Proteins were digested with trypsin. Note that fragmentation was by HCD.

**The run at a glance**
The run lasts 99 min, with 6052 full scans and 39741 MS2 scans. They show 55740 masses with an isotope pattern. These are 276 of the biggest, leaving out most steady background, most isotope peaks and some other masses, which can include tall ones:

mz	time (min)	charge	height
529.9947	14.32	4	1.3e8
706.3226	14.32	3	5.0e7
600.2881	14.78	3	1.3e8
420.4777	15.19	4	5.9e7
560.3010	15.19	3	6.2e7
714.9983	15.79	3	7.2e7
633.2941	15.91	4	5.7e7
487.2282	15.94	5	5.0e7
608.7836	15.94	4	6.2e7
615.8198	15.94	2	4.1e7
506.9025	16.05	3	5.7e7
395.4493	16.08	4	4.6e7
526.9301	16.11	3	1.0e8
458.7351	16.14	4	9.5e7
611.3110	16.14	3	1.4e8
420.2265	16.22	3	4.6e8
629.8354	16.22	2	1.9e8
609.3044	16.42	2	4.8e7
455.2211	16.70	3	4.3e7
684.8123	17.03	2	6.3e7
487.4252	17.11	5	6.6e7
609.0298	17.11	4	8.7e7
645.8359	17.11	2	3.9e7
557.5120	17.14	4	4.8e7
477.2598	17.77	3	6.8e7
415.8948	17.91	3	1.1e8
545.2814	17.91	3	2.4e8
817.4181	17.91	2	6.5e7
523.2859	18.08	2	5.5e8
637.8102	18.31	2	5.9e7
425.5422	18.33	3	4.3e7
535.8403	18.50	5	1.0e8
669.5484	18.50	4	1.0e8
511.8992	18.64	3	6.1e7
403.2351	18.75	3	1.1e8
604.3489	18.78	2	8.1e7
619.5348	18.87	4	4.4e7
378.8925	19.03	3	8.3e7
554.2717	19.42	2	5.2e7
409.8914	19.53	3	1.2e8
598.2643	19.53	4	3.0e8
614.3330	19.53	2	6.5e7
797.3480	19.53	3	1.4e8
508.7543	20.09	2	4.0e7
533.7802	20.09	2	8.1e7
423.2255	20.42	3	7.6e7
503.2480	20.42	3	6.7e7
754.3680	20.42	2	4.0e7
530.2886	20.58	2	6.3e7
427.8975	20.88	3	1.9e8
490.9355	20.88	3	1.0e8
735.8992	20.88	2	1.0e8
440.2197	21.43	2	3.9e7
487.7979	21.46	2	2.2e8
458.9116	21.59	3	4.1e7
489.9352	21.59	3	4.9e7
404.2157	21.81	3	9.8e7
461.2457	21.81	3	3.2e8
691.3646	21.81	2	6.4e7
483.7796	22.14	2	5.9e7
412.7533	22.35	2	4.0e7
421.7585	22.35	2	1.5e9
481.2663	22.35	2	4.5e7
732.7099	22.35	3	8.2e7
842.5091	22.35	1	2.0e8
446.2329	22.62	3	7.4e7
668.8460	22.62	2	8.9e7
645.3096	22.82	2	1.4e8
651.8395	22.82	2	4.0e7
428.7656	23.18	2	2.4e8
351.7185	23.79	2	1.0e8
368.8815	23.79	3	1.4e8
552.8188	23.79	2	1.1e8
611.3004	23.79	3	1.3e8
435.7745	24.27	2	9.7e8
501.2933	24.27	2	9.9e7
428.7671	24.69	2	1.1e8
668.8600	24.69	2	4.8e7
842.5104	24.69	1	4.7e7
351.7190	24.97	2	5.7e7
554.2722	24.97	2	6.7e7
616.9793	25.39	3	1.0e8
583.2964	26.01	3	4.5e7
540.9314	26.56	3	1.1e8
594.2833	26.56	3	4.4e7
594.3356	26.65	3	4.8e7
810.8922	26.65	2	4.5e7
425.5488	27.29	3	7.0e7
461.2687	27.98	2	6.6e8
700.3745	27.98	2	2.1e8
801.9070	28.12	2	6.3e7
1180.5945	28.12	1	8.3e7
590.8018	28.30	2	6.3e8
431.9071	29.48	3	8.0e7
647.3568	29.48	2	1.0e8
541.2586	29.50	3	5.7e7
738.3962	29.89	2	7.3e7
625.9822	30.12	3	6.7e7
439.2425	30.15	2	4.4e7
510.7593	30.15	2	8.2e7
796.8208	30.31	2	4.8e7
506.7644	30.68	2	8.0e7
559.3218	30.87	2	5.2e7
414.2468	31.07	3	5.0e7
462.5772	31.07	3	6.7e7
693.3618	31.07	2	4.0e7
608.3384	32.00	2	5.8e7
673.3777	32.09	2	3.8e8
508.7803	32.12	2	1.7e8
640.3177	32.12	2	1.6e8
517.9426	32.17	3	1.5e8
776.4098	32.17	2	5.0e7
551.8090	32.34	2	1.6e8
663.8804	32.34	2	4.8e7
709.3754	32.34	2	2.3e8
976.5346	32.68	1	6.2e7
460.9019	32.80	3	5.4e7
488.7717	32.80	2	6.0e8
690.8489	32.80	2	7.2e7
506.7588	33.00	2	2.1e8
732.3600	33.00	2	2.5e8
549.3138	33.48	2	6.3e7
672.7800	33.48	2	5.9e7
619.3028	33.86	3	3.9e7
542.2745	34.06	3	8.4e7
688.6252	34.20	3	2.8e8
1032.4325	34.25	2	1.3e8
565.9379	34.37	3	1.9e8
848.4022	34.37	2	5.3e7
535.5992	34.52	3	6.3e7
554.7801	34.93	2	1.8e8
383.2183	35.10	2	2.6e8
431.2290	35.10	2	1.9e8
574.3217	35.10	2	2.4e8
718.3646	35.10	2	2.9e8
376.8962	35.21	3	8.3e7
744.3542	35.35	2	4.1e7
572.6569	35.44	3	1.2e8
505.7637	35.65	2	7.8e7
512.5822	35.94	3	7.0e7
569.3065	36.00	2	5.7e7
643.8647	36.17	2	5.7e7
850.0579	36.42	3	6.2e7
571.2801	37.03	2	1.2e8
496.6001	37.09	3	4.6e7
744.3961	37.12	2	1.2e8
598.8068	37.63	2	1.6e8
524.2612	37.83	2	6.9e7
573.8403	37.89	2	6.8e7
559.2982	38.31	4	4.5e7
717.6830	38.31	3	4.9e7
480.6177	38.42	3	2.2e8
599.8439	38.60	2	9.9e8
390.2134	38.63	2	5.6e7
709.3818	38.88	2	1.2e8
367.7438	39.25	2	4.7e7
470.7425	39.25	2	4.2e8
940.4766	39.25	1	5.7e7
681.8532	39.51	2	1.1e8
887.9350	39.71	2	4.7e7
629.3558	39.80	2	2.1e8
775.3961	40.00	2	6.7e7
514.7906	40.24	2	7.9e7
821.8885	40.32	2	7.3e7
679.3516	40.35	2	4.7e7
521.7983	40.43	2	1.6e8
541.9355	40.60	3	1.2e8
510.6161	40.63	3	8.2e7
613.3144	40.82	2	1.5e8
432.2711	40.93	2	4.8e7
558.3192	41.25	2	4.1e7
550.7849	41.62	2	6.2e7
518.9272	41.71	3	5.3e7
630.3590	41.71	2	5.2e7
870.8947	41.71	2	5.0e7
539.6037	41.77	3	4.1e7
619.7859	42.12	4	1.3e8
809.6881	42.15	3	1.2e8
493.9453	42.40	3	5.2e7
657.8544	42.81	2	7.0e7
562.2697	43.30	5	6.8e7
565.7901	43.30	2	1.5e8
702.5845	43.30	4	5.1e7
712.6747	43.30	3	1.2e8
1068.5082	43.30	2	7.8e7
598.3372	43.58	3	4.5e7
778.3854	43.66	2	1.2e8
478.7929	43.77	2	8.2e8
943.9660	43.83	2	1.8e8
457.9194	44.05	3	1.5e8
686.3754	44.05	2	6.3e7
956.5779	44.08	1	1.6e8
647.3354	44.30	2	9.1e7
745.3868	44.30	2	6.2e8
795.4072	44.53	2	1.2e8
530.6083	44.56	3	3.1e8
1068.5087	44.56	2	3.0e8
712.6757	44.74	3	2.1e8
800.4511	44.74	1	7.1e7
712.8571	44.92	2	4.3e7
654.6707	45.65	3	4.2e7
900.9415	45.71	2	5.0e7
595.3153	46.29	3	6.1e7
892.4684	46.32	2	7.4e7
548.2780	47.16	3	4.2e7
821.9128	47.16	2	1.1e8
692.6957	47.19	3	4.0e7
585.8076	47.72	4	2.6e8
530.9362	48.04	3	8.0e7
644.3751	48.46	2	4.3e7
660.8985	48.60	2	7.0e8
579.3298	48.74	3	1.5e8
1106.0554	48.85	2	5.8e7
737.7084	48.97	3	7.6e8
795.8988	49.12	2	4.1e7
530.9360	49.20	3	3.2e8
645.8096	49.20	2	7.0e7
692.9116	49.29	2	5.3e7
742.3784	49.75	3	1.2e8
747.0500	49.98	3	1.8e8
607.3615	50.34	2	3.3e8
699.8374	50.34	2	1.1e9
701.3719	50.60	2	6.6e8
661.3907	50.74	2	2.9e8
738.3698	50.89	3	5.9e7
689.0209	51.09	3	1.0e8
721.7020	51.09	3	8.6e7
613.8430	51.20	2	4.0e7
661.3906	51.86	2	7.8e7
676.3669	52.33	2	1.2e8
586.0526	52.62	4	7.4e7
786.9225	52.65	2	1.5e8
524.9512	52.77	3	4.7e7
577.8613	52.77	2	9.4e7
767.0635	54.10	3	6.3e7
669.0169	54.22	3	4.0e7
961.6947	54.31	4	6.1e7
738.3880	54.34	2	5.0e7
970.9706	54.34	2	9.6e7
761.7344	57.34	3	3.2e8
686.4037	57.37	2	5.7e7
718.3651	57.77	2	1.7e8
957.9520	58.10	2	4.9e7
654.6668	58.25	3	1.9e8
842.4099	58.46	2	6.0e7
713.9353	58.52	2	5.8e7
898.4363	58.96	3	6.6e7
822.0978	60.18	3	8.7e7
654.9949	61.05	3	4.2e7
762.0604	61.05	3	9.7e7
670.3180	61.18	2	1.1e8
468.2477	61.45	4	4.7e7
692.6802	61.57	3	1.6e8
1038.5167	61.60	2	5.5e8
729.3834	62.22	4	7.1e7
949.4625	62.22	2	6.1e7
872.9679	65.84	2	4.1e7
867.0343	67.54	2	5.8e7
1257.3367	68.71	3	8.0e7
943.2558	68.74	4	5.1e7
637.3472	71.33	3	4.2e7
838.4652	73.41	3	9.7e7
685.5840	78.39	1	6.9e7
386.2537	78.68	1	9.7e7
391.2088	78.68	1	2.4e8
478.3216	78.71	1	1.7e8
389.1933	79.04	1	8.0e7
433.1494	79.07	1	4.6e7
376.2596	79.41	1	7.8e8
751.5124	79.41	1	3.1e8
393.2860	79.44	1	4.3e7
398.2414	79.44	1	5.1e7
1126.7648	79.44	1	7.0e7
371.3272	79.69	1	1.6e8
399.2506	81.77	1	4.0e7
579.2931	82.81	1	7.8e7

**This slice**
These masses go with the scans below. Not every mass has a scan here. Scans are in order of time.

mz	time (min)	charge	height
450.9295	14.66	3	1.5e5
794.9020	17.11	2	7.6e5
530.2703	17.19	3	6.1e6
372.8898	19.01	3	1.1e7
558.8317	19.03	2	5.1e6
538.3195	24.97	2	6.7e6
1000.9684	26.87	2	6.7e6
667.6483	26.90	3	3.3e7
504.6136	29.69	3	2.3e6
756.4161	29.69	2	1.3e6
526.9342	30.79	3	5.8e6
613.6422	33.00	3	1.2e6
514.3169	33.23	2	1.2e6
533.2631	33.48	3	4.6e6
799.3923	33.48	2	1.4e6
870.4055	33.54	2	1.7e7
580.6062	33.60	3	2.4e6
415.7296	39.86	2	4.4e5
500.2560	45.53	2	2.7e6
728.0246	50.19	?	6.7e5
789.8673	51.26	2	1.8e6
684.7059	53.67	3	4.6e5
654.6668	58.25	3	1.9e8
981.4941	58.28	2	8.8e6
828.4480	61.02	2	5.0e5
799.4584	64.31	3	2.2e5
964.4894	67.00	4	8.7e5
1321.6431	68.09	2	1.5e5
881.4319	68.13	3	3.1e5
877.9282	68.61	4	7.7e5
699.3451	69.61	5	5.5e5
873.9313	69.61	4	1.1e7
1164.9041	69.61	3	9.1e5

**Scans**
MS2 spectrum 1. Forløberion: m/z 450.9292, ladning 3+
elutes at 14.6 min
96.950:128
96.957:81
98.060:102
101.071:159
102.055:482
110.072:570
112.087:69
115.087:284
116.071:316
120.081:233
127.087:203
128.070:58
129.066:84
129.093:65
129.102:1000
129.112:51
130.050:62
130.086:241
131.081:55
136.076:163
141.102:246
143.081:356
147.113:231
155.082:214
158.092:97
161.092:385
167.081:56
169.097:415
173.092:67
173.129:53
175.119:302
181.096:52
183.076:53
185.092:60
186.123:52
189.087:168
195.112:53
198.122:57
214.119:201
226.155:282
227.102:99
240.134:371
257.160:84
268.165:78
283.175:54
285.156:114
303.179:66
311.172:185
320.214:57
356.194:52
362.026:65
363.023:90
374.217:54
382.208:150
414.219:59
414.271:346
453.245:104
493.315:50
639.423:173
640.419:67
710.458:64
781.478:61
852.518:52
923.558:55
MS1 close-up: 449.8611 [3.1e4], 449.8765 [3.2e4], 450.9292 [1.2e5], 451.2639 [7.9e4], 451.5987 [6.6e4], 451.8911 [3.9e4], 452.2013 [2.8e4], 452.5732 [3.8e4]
Peak labels: 147.113 -> y1 +K; 414.271 -> y4 +PAV; 639.423 -> y6 +PK; 320.214 -> y6 2+; 710.458 -> y7 +A; 781.478 -> y8 +A; 852.518 -> y9 +A; 923.558 -> y10 +A; 189.087 -> b2 +TS; 129.102 -> y1-H2O; 130.086 -> y1-NH3; 161.092 -> a2
Interpretation: TSPAAAAAAPKPAVK 99%

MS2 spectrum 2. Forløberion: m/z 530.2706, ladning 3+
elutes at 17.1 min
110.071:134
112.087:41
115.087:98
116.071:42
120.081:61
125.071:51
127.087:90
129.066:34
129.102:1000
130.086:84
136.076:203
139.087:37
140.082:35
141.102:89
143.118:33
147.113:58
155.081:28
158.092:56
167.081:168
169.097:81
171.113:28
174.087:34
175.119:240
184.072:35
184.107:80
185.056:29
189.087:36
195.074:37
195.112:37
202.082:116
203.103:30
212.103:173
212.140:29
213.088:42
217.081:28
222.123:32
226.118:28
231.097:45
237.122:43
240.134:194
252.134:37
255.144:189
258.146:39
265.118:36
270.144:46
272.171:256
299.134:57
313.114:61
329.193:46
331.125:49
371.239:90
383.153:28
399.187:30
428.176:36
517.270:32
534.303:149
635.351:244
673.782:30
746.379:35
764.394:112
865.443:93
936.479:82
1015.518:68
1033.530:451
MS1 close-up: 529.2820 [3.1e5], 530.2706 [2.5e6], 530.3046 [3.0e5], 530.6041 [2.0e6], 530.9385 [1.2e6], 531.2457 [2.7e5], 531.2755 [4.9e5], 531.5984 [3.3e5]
Peak labels: 175.119 -> y1 +R; 272.171 -> y2 +P; 371.239 -> y3 +V; 534.303 -> y4 +Y; 635.351 -> y5 +T; 764.394 -> y6 +E; 865.443 -> y7 +T; 936.479 -> y8 +A; 1033.530 -> y9 +P; 517.270 -> y9 2+; 746.379 -> y13 2+; 212.103 -> b2 +PN; 299.134 -> b3 +S; 428.176 -> b4 +E; 158.092 -> y1-NH3; 255.144 -> y2-NH3; 1015.518 -> y9-H2O; 195.074 -> b2-NH3; 184.107 -> a2; 141.102 -> int(PA-CO); 169.097 -> int(PA); 174.087 -> int(NS-CO); 184.072 -> int(NS-H2O); 189.087 -> int(SE-CO); 202.082 -> int(NS); 203.103 -> int(TE-CO); 213.088 -> int(TE-H2O); 217.081 -> int(SE); 231.097 -> int(TE); 237.122 -> int(TY-CO); 240.134 -> int(EK-H2O); 252.134 -> int(PAT-H2O); 258.146 -> int(EK); 265.118 -> int(TY); 270.144 -> int(PAT); 313.114 -> int(NSE-H2O); 331.125 -> int(NSE); 399.187 -> int(PATE); 112.087 -> immonium R-NH3; 136.076 -> immonium Y
Interpretation: PNSEKPATETYVPR 99%

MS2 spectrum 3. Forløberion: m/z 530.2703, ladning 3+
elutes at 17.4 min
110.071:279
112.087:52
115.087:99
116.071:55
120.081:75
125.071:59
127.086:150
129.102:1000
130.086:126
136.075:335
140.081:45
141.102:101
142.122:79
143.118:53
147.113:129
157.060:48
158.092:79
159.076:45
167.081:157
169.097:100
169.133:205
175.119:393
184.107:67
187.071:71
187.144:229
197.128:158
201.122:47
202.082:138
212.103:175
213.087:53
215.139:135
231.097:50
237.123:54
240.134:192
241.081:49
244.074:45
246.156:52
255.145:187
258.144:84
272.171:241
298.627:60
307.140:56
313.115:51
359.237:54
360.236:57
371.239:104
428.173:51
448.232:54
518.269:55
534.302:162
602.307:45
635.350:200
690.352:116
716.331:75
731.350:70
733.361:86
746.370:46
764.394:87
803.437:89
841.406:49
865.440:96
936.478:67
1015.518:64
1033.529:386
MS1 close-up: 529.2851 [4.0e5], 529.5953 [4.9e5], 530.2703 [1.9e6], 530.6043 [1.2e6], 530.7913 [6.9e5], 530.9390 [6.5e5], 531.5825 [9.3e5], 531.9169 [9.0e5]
The same precursor as scan 2 and at about the same time. The peaks in common include scan 2's y3, y4, y5, y6, y7, y8, y9 and y13 2+.
Peak labels: 175.119 -> y1 +R; 272.171 -> y2 +P; 371.239 -> y3 +V; 534.302 -> y4 +Y; 635.350 -> y5 +T; 764.394 -> y6 +E; 865.440 -> y7 +T; 936.478 -> y8 +A; 1033.529 -> y9 +P; 746.370 -> y13 2+; 212.103 -> b2 +PN; 428.173 -> b4 +SE; 158.092 -> y1-NH3; 255.145 -> y2-NH3; 1015.518 -> y9-H2O; 184.107 -> a2; 112.087 -> immonium R-NH3; 136.075 -> immonium Y
Interpretation: PNSEKPATETYVPR 99%

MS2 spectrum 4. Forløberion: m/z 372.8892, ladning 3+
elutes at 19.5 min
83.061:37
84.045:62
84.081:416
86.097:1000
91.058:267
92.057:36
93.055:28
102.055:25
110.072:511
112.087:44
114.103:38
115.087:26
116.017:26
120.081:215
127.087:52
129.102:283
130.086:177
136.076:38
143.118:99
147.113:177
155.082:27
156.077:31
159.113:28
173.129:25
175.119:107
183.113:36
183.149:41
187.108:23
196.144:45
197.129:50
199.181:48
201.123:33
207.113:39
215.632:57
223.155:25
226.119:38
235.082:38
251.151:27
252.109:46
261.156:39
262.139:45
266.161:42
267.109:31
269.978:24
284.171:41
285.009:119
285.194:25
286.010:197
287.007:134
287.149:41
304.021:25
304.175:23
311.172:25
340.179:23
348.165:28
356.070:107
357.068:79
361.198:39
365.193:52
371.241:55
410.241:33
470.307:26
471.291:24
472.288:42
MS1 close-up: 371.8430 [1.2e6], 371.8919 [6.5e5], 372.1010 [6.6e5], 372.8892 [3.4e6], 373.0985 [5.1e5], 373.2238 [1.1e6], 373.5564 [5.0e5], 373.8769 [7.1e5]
Peak labels: 147.113 -> y1 +K; 284.171 -> y2 +H; 207.113 -> y3 2+ +E; 129.102 -> y1-H2O; 130.086 -> y1-NH3; 266.161 -> y2-H2O; 199.181 -> a2; 365.193 -> int(LNH); 84.045 -> immonium E-H2O; 84.081 -> immonium K-NH3; 86.097 -> immonium L/I; 102.055 -> immonium E; 110.072 -> immonium H
Interpretation: ILNHLIEHK 90%

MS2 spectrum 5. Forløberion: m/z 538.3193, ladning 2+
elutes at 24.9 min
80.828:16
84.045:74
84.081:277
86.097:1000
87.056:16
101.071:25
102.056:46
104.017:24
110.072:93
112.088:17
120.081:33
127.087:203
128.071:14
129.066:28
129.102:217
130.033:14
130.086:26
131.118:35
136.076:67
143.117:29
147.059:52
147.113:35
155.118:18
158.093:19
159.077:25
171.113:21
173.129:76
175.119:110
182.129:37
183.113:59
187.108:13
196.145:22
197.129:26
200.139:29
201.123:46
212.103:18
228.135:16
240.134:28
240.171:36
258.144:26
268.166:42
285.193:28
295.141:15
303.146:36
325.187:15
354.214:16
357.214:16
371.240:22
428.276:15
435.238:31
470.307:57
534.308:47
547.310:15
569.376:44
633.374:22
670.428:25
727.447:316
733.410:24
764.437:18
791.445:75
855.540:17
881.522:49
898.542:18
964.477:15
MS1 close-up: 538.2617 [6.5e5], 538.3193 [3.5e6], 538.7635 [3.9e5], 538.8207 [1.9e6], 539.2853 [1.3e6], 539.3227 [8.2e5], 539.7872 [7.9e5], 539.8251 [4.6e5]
Peak labels: 175.119 -> y1 +R; 435.238 -> y3 +LM(+15.99); 534.308 -> y4 +V; 633.374 -> y5 +V; 791.445 -> y7 +GT; 285.193 -> b2 +(+43.01)-IK; 158.093 -> y1-NH3; 371.240 -> y3-CH4SO; 470.307 -> y4-CH4SO; 569.376 -> y5-CH4SO; 670.428 -> y6-CH4SO; 727.447 -> y7-CH4SO; 855.540 -> y8-CH4SO; 268.166 -> b2-NH3; 325.187 -> b3-NH3; 129.102 -> a1; 159.077 -> int(GT); 173.129 -> int(TV-CO); 183.113 -> int(TV-H2O); 201.123 -> int(TV); 240.134 -> int(GTV-H2O); 258.144 -> int(GTV); 357.214 -> int(GTVV); 84.081 -> immonium K-NH3; 86.097 -> immonium L/I; 112.088 -> immonium R-NH3
Interpretation: (+43.01)-IKGTVVLM(+15.99)R 35%; alternatively IK(+43.01)GTVVLM(+15.99)R 20%
Positional isomers that this scan does not fully resolve.

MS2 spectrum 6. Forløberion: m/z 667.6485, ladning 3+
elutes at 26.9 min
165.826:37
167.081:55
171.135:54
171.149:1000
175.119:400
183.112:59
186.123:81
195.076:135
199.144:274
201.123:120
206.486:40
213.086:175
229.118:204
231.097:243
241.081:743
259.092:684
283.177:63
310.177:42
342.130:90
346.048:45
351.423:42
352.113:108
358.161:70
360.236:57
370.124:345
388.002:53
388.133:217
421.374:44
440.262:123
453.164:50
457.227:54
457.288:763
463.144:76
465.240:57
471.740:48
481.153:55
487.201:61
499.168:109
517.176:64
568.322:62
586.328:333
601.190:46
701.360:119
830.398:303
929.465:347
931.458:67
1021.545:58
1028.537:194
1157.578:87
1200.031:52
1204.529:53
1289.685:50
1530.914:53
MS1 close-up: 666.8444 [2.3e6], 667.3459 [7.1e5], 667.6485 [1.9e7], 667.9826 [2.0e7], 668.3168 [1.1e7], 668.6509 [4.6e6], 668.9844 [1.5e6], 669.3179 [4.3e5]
Peak labels: 175.119 -> y1 +R; 360.236 -> y3 +GK; 457.288 -> y4 +P; 586.328 -> y5 +E; 701.360 -> y6 +D; 830.398 -> y7 +E; 929.465 -> y8 +V; 465.240 -> y8 2+; 1028.537 -> y9 +V; 1157.578 -> y10 +E; 199.144 -> b2 +VV; 457.227 -> b4 +EE; 440.262 -> y4-NH3; 568.322 -> y5-H2O; 310.177 -> b3-H2O; 171.149 -> a2; 186.123 -> int(GK); 201.123 -> int(VE-CO); 229.118 -> int(VE); 231.097 -> int(EE-CO); 241.081 -> int(EE-H2O); 259.092 -> int(EE); 283.177 -> int(PGK); 342.130 -> int(DEP); 358.161 -> int(VEE); 370.124 -> int(EEE-H2O); 388.133 -> int(EEE); 487.201 -> int(VEEE); 517.176 -> int(EEEE)
Interpretation: VVEEEEEEVVEDEPGKR 99%

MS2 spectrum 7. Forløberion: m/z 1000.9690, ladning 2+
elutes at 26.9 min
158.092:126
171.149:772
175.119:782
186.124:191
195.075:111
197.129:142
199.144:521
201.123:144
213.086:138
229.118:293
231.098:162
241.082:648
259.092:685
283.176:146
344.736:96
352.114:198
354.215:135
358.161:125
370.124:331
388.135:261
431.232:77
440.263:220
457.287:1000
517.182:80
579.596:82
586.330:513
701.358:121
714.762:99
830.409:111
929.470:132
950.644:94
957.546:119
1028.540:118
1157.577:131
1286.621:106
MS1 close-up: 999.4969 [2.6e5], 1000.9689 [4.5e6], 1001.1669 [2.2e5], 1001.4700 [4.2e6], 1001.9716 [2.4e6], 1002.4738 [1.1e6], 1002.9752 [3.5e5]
The same neutral mass as scan 6, at another charge and at about the same time. Shared peaks include scan 6's b2, y1, y4, y5, y6, y8, y9 and y10.
Peak labels: 175.119 -> y1 +R; 457.287 -> y4 +PGK; 586.330 -> y5 +E; 701.358 -> y6 +D; 929.470 -> y8 +VE; 1028.540 -> y9 +V; 1157.577 -> y10 +E; 1286.621 -> y11 +E; 199.144 -> b2 +VV; 158.092 -> y1-NH3; 440.263 -> y4-NH3; 171.149 -> a2; 186.124 -> int(GK); 201.123 -> int(VE-CO); 229.118 -> int(VE); 231.098 -> int(EE-CO); 241.082 -> int(EE-H2O); 259.092 -> int(EE); 283.176 -> int(PGK); 358.161 -> int(VEE); 370.124 -> int(EEE-H2O); 388.135 -> int(EEE); 517.182 -> int(EEEE)
Interpretation: VVEEEEEEVVEDEPGKR 99%

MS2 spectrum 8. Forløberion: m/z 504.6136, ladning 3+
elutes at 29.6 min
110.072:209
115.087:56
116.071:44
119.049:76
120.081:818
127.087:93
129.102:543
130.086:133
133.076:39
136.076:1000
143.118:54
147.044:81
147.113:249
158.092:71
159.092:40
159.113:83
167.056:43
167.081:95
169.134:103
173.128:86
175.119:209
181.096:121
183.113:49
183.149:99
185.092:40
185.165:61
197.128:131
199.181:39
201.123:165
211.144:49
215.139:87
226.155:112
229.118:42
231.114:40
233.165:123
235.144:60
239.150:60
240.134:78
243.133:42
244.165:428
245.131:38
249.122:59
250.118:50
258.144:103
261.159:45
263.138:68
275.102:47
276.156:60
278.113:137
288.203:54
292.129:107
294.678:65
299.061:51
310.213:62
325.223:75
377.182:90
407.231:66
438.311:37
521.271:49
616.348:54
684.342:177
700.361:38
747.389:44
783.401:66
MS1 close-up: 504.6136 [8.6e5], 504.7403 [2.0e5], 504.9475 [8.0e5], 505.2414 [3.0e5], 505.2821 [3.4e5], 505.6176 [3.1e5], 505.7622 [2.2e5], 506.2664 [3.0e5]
Peak labels: 147.113 -> y1 +K; 244.165 -> y2 +P; 407.231 -> y3 +Y; 521.271 -> y4 +N; 684.342 -> y5 +Y; 783.401 -> y6 +V; 292.129 -> b2 +YQ; 616.348 -> b5 +KPV; 129.102 -> y1-H2O; 130.086 -> y1-NH3; 226.155 -> y2-H2O; 275.102 -> b2-NH3; 310.213 -> int(PVI); 325.223 -> int(KPV); 377.182 -> int(VYN); 136.076 -> immonium Y
Interpretation: YQKPVIVYNYPK 99%

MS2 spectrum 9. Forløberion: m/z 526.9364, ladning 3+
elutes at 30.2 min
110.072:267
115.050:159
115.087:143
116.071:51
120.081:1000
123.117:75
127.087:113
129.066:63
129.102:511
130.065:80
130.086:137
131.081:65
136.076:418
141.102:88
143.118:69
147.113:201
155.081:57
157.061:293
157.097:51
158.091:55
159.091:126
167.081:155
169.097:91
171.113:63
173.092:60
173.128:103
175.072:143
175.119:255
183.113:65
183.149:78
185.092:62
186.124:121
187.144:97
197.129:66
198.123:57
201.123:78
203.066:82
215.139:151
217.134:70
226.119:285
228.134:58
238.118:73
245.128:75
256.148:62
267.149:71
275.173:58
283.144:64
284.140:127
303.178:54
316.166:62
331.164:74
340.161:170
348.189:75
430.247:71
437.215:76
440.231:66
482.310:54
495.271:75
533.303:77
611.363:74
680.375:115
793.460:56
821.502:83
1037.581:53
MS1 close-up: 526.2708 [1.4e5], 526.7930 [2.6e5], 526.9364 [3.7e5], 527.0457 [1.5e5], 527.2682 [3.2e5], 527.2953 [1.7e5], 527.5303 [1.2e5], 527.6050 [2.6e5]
Peak labels: 147.113 -> y1 +K; 131.081 -> y2 2+ +N; 348.189 -> y3 +S; 533.303 -> y4 +K(+57.02); 680.375 -> y5 +F; 793.460 -> y6 +I; 1037.581 -> y8 +PF; 203.066 -> b2 +SD; 129.102 -> y1-H2O; 130.086 -> y1-NH3; 331.164 -> y3-NH3; 175.072 -> a2; 340.161 -> int(PQN); 437.215 -> int(PQNP); 120.081 -> immonium F
Interpretation: SDPQNPFIFK(+57.02)SNK 75%

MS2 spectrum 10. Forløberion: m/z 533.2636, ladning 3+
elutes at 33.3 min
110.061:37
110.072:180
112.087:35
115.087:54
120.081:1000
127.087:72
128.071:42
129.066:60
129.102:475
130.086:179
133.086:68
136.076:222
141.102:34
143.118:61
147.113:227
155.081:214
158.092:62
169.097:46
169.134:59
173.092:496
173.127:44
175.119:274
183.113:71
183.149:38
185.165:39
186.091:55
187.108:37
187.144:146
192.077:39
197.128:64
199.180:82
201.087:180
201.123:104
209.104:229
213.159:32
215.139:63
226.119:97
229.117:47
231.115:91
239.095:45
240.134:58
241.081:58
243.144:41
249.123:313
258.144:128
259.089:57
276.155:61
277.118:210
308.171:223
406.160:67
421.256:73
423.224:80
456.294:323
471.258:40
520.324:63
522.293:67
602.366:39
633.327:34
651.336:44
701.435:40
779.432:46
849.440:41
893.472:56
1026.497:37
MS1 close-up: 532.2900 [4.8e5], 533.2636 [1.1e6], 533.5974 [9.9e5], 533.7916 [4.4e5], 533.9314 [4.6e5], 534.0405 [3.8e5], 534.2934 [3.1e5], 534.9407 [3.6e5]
Peak labels: 147.113 -> y1 +K; 276.155 -> y2 +E; 423.224 -> y3 +F; 522.293 -> y4 +V; 651.336 -> y5 +E; 779.432 -> y6 +K; 893.472 -> y7 +N; 201.087 -> b2 +AE; 129.102 -> y1-H2O; 130.086 -> y1-NH3; 258.144 -> y2-H2O; 633.327 -> y5-H2O; 173.092 -> a2; 406.160 -> int(EFE); 471.258 -> int(EVNK); 120.081 -> immonium F
Interpretation: AEFEEVNKEVFEK 99%

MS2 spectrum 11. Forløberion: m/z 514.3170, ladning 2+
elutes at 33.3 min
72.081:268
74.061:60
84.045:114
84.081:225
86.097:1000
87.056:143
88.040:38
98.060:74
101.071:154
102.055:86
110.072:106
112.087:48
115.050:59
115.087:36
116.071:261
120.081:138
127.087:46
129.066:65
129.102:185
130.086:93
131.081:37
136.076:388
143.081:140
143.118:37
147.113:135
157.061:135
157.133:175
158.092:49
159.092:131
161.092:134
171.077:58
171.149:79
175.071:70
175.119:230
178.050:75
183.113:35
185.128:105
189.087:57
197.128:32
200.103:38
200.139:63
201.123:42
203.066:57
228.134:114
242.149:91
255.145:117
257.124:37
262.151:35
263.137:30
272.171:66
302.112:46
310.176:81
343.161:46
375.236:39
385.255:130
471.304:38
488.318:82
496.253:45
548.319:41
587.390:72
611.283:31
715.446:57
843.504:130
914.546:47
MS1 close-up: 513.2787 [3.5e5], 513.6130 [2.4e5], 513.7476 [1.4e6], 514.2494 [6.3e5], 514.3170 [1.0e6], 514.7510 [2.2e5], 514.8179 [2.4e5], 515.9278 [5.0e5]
Peak labels: 175.119 -> y1 +R; 262.151 -> y2 +S; 375.236 -> y3 +L; 488.318 -> y4 +L; 587.390 -> y5 +V; 715.446 -> y6 +Q; 843.504 -> y8 +GA; 914.546 -> y9 +A; 185.128 -> b2 +LA; 242.149 -> b3 +G; 158.092 -> y1-NH3; 157.133 -> a2; 200.103 -> int(AGA); 257.124 -> int(GAQ); 72.081 -> immonium V; 84.045 -> immonium Q-NH3; 86.097 -> immonium L/I; 101.071 -> immonium Q; 112.087 -> immonium R-NH3
Interpretation: LAGAQVLLSR 99%

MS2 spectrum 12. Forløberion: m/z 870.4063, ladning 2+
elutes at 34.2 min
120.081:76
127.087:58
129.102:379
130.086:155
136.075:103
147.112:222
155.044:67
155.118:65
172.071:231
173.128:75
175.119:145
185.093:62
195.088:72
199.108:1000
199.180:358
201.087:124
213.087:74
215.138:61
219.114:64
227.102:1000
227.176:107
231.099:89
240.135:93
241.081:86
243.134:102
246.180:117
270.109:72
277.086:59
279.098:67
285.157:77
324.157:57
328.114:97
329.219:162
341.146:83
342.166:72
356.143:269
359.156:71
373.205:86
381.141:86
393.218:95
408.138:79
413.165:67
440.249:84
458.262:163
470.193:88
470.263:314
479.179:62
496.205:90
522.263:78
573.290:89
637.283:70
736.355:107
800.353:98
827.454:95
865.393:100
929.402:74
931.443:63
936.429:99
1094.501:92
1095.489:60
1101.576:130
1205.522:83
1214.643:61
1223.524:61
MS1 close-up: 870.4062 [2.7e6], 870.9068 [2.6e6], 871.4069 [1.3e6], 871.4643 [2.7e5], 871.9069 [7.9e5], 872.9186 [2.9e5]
Peak labels: 147.112 -> y1 +K; 246.180 -> y2 +V; 393.218 -> y3 +M(+15.99); 522.263 -> y4 +E; 637.283 -> y5 +D; 800.353 -> y6 +Y; 929.402 -> y7 +E; 227.176 -> b2 +LL; 129.102 -> y1-H2O; 130.086 -> y1-NH3; 329.219 -> y3-CH4SO; 458.262 -> y4-CH4SO; 573.290 -> y5-CH4SO; 736.355 -> y6-CH4SO; 865.393 -> y7-CH4SO; 936.429 -> y8-CH4SO; 1094.501 -> y10-CH4SO; 199.180 -> a2; 136.075 -> immonium Y
Interpretation: LLPEEGTAEYDEM(+15.99)VK 99%

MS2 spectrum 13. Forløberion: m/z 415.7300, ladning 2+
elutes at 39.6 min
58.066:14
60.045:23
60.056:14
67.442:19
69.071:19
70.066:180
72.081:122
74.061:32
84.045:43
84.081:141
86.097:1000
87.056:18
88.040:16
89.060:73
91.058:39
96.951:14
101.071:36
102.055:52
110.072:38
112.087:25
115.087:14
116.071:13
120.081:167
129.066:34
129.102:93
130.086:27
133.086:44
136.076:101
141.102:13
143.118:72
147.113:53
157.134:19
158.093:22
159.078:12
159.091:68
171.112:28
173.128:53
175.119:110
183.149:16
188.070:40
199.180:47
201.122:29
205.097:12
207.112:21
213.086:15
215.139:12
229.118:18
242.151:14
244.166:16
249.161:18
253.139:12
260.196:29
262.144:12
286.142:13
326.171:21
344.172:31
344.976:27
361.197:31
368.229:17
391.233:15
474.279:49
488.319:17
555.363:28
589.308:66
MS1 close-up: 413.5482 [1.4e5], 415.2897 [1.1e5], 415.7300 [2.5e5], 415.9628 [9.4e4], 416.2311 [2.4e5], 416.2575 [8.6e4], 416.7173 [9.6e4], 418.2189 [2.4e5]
Peak labels: 175.119 -> y1 +R; 361.197 -> y2 +W; 474.279 -> y3 +I; 589.308 -> y4 +D; 129.066 -> b2 +AG; 242.151 -> b3 +L; 158.093 -> y1-NH3; 344.172 -> y2-NH3; 101.071 -> a2; 143.118 -> int(GL-CO); 171.112 -> int(GL); 201.122 -> int(LD-CO); 229.118 -> int(LD); 286.142 -> int(GLD); 86.097 -> immonium L/I; 88.040 -> immonium D; 112.087 -> immonium R-NH3; 159.091 -> immonium W
Interpretation: AGLDIWR 90%

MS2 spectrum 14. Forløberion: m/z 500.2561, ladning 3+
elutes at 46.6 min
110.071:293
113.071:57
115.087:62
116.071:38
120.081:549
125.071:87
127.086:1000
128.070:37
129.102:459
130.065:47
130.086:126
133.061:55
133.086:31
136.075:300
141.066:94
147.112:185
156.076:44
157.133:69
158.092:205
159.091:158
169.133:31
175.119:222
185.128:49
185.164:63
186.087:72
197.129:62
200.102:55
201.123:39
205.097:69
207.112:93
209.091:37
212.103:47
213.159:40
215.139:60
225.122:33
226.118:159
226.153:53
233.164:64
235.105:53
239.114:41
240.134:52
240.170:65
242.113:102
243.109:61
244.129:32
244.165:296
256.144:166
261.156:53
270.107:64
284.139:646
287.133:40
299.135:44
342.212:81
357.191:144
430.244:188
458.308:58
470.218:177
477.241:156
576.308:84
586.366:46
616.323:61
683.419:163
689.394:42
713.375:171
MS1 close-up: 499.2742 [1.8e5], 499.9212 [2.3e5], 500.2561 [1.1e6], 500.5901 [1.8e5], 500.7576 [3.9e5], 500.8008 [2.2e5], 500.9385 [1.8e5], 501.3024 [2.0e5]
Peak labels: none
Interpretation: unidentified

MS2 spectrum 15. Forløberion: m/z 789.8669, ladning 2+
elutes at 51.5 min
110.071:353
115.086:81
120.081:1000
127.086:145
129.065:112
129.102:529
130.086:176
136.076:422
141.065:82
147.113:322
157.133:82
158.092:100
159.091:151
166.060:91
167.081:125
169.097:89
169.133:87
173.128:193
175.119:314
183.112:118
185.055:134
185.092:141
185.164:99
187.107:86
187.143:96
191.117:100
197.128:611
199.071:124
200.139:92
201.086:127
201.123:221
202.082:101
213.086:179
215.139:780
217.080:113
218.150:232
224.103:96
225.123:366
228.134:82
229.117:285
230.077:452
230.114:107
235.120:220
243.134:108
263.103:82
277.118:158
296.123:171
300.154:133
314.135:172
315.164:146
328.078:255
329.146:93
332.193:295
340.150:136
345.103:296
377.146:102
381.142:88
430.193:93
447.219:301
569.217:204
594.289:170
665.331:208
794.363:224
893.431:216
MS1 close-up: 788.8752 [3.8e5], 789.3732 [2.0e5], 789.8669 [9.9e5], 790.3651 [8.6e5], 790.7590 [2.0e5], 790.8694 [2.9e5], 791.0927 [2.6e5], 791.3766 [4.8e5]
Peak labels: 147.113 -> y1 +K; 218.150 -> y2 +A; 332.193 -> y3 +N; 447.219 -> y4 +D; 594.289 -> y5 +F; 665.331 -> y6 +A; 794.363 -> y7 +E; 893.431 -> y8 +V; 243.134 -> b2 +EL; 129.102 -> y1-H2O; 130.086 -> y1-NH3; 200.139 -> y2-H2O; 201.123 -> y2-NH3; 315.164 -> y3-NH3; 430.193 -> y4-NH3; 225.123 -> b2-H2O; 340.150 -> b3-H2O; 569.217 -> b5-H2O; 215.139 -> a2; 300.154 -> int(VEA); 329.146 -> int(NDV); 345.103 -> int(DND); 377.146 -> int(FDN); 120.081 -> immonium F
Interpretation: ELDNDVVEAFDNAK 99%

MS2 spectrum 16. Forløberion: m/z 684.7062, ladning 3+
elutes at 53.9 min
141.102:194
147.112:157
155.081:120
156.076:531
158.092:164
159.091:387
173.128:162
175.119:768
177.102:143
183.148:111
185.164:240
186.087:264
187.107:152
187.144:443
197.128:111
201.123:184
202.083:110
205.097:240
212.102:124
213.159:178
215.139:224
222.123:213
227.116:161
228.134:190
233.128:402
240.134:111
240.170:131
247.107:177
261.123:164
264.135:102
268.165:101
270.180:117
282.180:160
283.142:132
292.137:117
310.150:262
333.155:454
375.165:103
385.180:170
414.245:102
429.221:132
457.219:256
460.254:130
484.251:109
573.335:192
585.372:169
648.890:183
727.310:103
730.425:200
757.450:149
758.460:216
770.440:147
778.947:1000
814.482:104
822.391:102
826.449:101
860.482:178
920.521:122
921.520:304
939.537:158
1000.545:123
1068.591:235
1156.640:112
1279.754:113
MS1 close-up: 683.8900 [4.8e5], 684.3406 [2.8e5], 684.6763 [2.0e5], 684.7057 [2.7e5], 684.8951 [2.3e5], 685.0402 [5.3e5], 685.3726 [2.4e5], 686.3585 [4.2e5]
Peak labels: 175.119 -> y1 +R; 573.335 -> y5; 648.890 -> y12 2+; 730.425 -> y13 2+ +Y; 778.947 -> y14 2+ +P; 860.482 -> y15 2+ +Y; 205.097 -> b2 +FG; 333.155 -> b3 +Q; 158.092 -> y1-NH3; 826.449 -> y7-NH3; 939.537 -> y8-NH3; 1279.754 -> y12-NH3; 770.440 -> y14-NH3 2+; 177.102 -> a2; 228.134 -> int(GGL); 375.165 -> int(PYGG)
Interpretation: FGQYPYGGLILNRPTLSR 80%; alternatively FGQYPYGGLILNRPTISR 10%
Leucine and isoleucine cannot be told apart here.

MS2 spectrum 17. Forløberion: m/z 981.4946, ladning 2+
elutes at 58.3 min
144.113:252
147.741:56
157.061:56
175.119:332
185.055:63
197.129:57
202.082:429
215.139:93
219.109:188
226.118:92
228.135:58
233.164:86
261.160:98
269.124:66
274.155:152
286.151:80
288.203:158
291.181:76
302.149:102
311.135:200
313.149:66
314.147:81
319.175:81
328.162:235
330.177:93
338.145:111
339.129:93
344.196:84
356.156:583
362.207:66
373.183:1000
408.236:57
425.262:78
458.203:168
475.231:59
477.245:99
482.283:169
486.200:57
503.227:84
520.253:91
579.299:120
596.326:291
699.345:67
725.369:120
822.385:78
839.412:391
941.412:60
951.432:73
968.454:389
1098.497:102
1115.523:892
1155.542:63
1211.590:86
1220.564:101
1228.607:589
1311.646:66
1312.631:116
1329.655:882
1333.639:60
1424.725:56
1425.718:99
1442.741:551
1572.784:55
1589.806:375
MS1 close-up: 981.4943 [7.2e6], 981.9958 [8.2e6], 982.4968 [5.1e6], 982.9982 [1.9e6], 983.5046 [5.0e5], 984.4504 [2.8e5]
Peak labels: 175.119 -> y1 +R; 288.203 -> y2 +I; 425.262 -> y3 +H; 482.283 -> y4 +G; 596.326 -> y5 +N; 725.369 -> y6 +E; 839.412 -> y7 +N; 968.454 -> y8 +E; 1115.523 -> y9 +F; 1228.607 -> y10 +L; 1329.655 -> y11 +T; 202.082 -> b2 +SN; 408.236 -> y3-NH3; 579.299 -> y5-NH3; 822.385 -> y7-NH3; 951.432 -> y8-NH3; 1098.497 -> y9-NH3; 1211.590 -> y10-NH3; 1311.646 -> y11-H2O; 1312.631 -> y11-NH3; 185.055 -> b2-NH3; 1220.564 -> b10-NH3; 197.129 -> int(TL-H2O); 215.139 -> int(TL); 233.164 -> int(LF-CO); 261.160 -> int(LF); 344.196 -> int(TLF-H2O); 362.207 -> int(TLF)
Interpretation: SNRFQTLFENENGHIR 90%

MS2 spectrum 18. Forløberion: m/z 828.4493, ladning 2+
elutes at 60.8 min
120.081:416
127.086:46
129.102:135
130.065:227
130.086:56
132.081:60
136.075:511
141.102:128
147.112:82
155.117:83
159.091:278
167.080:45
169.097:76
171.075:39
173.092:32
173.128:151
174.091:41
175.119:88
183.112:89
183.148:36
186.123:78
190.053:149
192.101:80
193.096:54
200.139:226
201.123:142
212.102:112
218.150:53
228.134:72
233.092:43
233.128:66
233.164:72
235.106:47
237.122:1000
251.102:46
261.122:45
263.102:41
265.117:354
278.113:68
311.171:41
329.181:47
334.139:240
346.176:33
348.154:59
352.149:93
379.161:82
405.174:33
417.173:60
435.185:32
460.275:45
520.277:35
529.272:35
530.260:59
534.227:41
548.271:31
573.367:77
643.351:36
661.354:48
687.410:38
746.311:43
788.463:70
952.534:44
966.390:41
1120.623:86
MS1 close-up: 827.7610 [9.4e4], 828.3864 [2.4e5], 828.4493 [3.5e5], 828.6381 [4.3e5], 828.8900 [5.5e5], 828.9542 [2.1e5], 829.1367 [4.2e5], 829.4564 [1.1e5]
Peak labels: 147.112 -> y1 +K; 218.150 -> y2 +A; 460.275 -> y4 +LE; 1120.623 -> y10; 265.117 -> b2 +TY; 352.149 -> b3 +S; 129.102 -> y1-H2O; 130.086 -> y1-NH3; 200.139 -> y2-H2O; 201.123 -> y2-NH3; 329.181 -> y3-H2O; 334.139 -> b3-H2O; 237.122 -> a2; 141.102 -> int(AP-CO); 169.097 -> int(AP); 233.092 -> int(YS-H2O); 233.128 -> int(PY-CO); 251.102 -> int(YS); 261.122 -> int(PY); 348.154 -> int(PYS); 435.185 -> int(PYSS); 548.271 -> int(PYSSI); 661.354 -> int(PYSSIL); 136.075 -> immonium Y
Interpretation: TYSIAPYSSILLEAK 99%

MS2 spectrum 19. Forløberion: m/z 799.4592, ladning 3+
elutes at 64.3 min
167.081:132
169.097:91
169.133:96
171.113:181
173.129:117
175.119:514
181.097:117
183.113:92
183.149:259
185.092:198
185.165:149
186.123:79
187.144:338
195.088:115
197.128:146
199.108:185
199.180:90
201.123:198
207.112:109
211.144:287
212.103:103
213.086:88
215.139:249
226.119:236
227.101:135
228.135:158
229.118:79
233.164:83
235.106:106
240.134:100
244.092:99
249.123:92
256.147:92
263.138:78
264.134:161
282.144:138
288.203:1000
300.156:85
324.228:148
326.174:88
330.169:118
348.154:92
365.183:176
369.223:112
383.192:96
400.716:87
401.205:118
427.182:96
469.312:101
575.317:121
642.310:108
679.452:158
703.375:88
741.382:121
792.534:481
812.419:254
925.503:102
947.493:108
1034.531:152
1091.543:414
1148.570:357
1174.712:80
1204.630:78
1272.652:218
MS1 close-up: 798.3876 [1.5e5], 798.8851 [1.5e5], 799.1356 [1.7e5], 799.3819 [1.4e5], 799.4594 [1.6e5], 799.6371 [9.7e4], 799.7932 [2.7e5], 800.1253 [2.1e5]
Peak labels: 175.119 -> y1 +R; 288.203 -> y2 +L; 575.317 -> y5 +TAD; 703.375 -> y6 +Q; 400.716 -> y7 2+ +P; 947.493 -> y8 +F; 1034.531 -> y9 +S; 1091.543 -> y10 +G; 1204.630 -> y11 +I; 469.312 -> b4; 679.452 -> b6 +PI; 792.534 -> b7 +L; 1174.712 -> b11-H2O; 282.144 -> int(PTT-H2O); 300.156 -> int(PTT); 324.228 -> int(LPI); 401.205 -> int(PTTT)
Interpretation: KLNLPILPTTTIGSFPQTADLR 99%
Probably mixed in: GHENATDENGPWVITLDAPSYIAVMQHAR/4 at m/z 798.89, with 195.088 -> b2; 642.310 -> y5; 741.382 -> y6; 812.419 -> y7; 925.503 -> y8; 1272.652 -> y11

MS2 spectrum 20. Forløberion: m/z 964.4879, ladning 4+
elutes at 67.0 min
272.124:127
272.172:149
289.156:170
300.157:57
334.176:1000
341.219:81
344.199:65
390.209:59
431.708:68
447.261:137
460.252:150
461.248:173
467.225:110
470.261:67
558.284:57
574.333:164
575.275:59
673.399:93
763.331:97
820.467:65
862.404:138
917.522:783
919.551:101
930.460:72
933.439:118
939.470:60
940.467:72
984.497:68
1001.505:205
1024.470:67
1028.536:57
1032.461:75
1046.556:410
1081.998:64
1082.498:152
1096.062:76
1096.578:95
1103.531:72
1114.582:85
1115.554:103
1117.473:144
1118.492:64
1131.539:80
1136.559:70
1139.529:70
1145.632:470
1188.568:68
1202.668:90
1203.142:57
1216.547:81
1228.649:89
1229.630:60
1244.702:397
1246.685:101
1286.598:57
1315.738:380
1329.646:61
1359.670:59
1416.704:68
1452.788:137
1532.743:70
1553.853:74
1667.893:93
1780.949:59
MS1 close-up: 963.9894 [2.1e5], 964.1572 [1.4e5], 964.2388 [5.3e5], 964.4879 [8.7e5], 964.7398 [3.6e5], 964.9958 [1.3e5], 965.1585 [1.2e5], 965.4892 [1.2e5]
Peak labels: 390.209 -> y3 +TNR; 461.248 -> y4 +A; 574.333 -> y5 +I; 673.399 -> y6 +V; 820.467 -> y7 +F; 917.522 -> y8 +P; 1046.556 -> y9 +E; 1145.632 -> y10 +V; 1244.702 -> y11 +V; 1315.738 -> y12 +A; 1452.788 -> y13 +H; 1553.853 -> y14 +T; 1667.893 -> y15 +N; 1096.062 -> y19 2+; 334.176 -> b3 +AYV; 447.261 -> b4 +I; 341.219 -> int(QLV); 344.199 -> int(PFV)
Interpretation: AYVIVNDSC(+57.02)YHQLVSHWLNTHAVVEPFVIATNR with an M+2 precursor 80%; alternatively AYVIVN(+0.98)DSC(+57.02)YHQLVSHWLNTHAVVEPFVIATNR with an M+1 precursor 10%
Deamidation and a 13C precursor both add about 1 Da.

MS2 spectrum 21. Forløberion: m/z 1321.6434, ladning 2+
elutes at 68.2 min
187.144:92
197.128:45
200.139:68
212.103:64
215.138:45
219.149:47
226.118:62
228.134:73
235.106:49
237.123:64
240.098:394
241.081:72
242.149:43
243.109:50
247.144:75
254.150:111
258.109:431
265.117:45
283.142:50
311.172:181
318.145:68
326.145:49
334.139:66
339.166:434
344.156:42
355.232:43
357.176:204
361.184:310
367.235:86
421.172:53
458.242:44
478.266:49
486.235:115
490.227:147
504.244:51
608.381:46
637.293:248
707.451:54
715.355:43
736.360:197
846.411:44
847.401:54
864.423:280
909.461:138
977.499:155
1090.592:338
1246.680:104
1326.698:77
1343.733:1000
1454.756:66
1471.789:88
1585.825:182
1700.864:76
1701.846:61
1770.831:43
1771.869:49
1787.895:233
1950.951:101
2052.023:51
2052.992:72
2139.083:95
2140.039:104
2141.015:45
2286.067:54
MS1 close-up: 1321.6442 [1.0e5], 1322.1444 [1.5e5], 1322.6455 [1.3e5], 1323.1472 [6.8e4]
Peak labels: 361.184 -> y3 +GER; 490.227 -> y4 +E; 637.293 -> y5 +F; 736.360 -> y6 +V; 864.423 -> y7 +Q; 977.499 -> y8 +I; 1090.592 -> y9 +L; 1246.680 -> y11 +GV; 1343.733 -> y12 +P; 1471.789 -> y13 +Q; 1585.825 -> y14 +N; 1700.864 -> y15 +D; 1787.895 -> y16 +S; 1950.951 -> y17 +Y; 2052.023 -> y18 +T; 258.109 -> b2 +EQ; 357.176 -> b3 +V; 504.244 -> b4 +F; 344.156 -> y3-NH3; 846.411 -> y7-H2O; 847.401 -> y7-NH3; 1326.698 -> y12-NH3; 1454.756 -> y13-NH3; 240.098 -> b2-H2O; 241.081 -> b2-NH3; 339.166 -> b3-H2O; 486.235 -> b4-H2O; 200.139 -> int(QV-CO); 219.149 -> int(VF-CO); 226.118 -> int(QP); 228.134 -> int(QV); 235.106 -> int(FS); 237.123 -> int(TY-CO); 242.149 -> int(IQ); 243.109 -> int(NQ); 247.144 -> int(VF); 254.150 -> int(PGV); 265.117 -> int(TY); 283.142 -> int(QPG); 334.139 -> int(FEG); 355.232 -> int(LIQ); 367.235 -> int(PGVL); 608.381 -> int(PGVLIQ)
Interpretation: EQVFSTYSDNQPGVLIQVFEGER 99%

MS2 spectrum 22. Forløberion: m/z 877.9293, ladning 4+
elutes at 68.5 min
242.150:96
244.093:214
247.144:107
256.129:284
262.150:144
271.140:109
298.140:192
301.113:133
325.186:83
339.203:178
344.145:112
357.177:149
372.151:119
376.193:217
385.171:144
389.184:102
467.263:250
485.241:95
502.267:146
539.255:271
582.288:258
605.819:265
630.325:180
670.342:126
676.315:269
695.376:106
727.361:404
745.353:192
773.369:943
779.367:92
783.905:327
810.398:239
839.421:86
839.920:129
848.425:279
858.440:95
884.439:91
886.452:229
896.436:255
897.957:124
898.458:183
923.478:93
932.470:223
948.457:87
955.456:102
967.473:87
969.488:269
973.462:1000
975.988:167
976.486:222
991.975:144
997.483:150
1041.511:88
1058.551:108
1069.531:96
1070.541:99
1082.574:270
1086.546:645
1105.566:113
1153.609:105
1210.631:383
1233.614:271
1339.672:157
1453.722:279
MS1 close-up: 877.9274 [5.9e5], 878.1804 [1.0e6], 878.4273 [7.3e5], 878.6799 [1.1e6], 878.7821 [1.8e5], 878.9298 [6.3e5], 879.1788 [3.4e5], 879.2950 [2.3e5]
Peak labels: 389.184 -> b3 +YPQ; 502.267 -> b4 +L; 630.325 -> b5 +Q; 745.353 -> b6 +D; 858.440 -> b7 +L; 973.462 -> b8 +D; 1086.546 -> b9 +L; 1233.614 -> b10 +F; 1153.609 -> y10-CH4SO; 372.151 -> b3-NH3; 485.241 -> b4-NH3; 955.456 -> b8-H2O; 1069.531 -> b9-NH3; 1058.551 -> a9; 242.150 -> int(GAL); 301.113 -> int(NEG); 339.203 -> int(PQL); 344.145 -> int(DLD); 357.177 -> int(LQD); 467.263 -> int(PQLQ); 582.288 -> int(PQLQD); 695.376 -> int(PQLQDL); 1070.541 -> b9-NH3 isotope
Interpretation: YPQLQDLDLFVSC(+57.02)VEINEGALM(+15.99)LPHYNSRA 85%

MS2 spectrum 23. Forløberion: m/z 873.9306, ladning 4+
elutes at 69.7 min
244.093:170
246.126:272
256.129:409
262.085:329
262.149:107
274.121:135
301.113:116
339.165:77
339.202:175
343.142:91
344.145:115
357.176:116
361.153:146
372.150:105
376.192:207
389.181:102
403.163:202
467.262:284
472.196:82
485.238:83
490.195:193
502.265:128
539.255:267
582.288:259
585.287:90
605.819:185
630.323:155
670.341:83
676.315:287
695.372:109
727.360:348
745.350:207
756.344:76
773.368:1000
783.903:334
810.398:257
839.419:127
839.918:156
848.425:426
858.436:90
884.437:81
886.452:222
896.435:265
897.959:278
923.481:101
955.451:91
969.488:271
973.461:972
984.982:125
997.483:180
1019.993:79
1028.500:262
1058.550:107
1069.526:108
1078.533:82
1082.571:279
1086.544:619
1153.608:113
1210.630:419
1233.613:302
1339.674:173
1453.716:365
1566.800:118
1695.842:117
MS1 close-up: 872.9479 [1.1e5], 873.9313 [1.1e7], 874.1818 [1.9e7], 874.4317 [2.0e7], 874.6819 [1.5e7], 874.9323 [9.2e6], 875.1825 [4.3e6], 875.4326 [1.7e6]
Compared with scan 22, the neutral mass is about 15.99 Da lighter. Shared peaks include that scan's b3, b4, b5, b6, b7, b8, b9 and b10.
Peak labels: 389.181 -> b3 +YPQ; 502.265 -> b4 +L; 630.323 -> b5 +Q; 745.350 -> b6 +D; 858.436 -> b7 +L; 973.461 -> b8 +D; 1086.544 -> b9 +L; 1233.613 -> b10 +F; 485.238 -> b4-NH3; 955.451 -> b8-H2O; 1069.526 -> b9-NH3; 1058.550 -> a9; 301.113 -> int(NEG); 339.202 -> int(PQL); 344.145 -> int(DLD); 357.176 -> int(LQD); 372.150 -> int(NEGA); 467.262 -> int(PQLQ); 582.288 -> int(PQLQD); 695.372 -> int(PQLQDL)
Interpretation: YPQLQDLDLFVSC(+57.02)VEINEGALMLPHYNSRA 90%

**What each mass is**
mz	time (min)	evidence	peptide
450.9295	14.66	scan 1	TSPAAAAAAPKPAVK
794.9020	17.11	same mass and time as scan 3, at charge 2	PNSEKPATETYVPR
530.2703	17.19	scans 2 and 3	PNSEKPATETYVPR
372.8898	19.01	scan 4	ILNHLIEHK
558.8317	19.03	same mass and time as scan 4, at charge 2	ILNHLIEHK
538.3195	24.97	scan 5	(+43.01)-IKGTVVLM(+15.99)R (only a guess)
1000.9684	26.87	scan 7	VVEEEEEEVVEDEPGKR
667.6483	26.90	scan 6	VVEEEEEEVVEDEPGKR
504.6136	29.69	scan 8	YQKPVIVYNYPK
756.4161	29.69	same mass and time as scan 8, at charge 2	YQKPVIVYNYPK
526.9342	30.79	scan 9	SDPQNPFIFK(+57.02)SNK (uncertain)
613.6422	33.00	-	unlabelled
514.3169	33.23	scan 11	LAGAQVLLSR
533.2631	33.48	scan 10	AEFEEVNKEVFEK
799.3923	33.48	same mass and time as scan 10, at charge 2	AEFEEVNKEVFEK
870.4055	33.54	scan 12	LLPEEGTAEYDEM(+15.99)VK
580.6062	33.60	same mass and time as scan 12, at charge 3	LLPEEGTAEYDEM(+15.99)VK
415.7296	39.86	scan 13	AGLDIWR
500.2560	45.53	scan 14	unlabelled
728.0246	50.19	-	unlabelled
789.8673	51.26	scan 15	ELDNDVVEAFDNAK
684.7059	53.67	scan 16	FGQYPYGGLILNRPTLSR (I or L uncertain)
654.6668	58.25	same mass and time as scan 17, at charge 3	SNRFQTLFENENGHIR
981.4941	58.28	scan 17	SNRFQTLFENENGHIR
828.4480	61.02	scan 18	TYSIAPYSSILLEAK
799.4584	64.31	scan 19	KLNLPILPTTTIGSFPQTADLR
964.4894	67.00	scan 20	AYVIVNDSC(+57.02)YHQLVSHWLNTHAVVEPFVIATNR with an M+2 precursor (uncertain)
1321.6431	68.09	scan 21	EQVFSTYSDNQPGVLIQVFEGER
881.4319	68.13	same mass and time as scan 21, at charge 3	EQVFSTYSDNQPGVLIQVFEGER
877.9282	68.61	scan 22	YPQLQDLDLFVSC(+57.02)VEINEGALM(+15.99)LPHYNSRA
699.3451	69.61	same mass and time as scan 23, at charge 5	YPQLQDLDLFVSC(+57.02)VEINEGALMLPHYNSRA
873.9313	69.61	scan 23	YPQLQDLDLFVSC(+57.02)VEINEGALMLPHYNSRA
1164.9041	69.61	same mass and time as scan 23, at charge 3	YPQLQDLDLFVSC(+57.02)VEINEGALMLPHYNSRA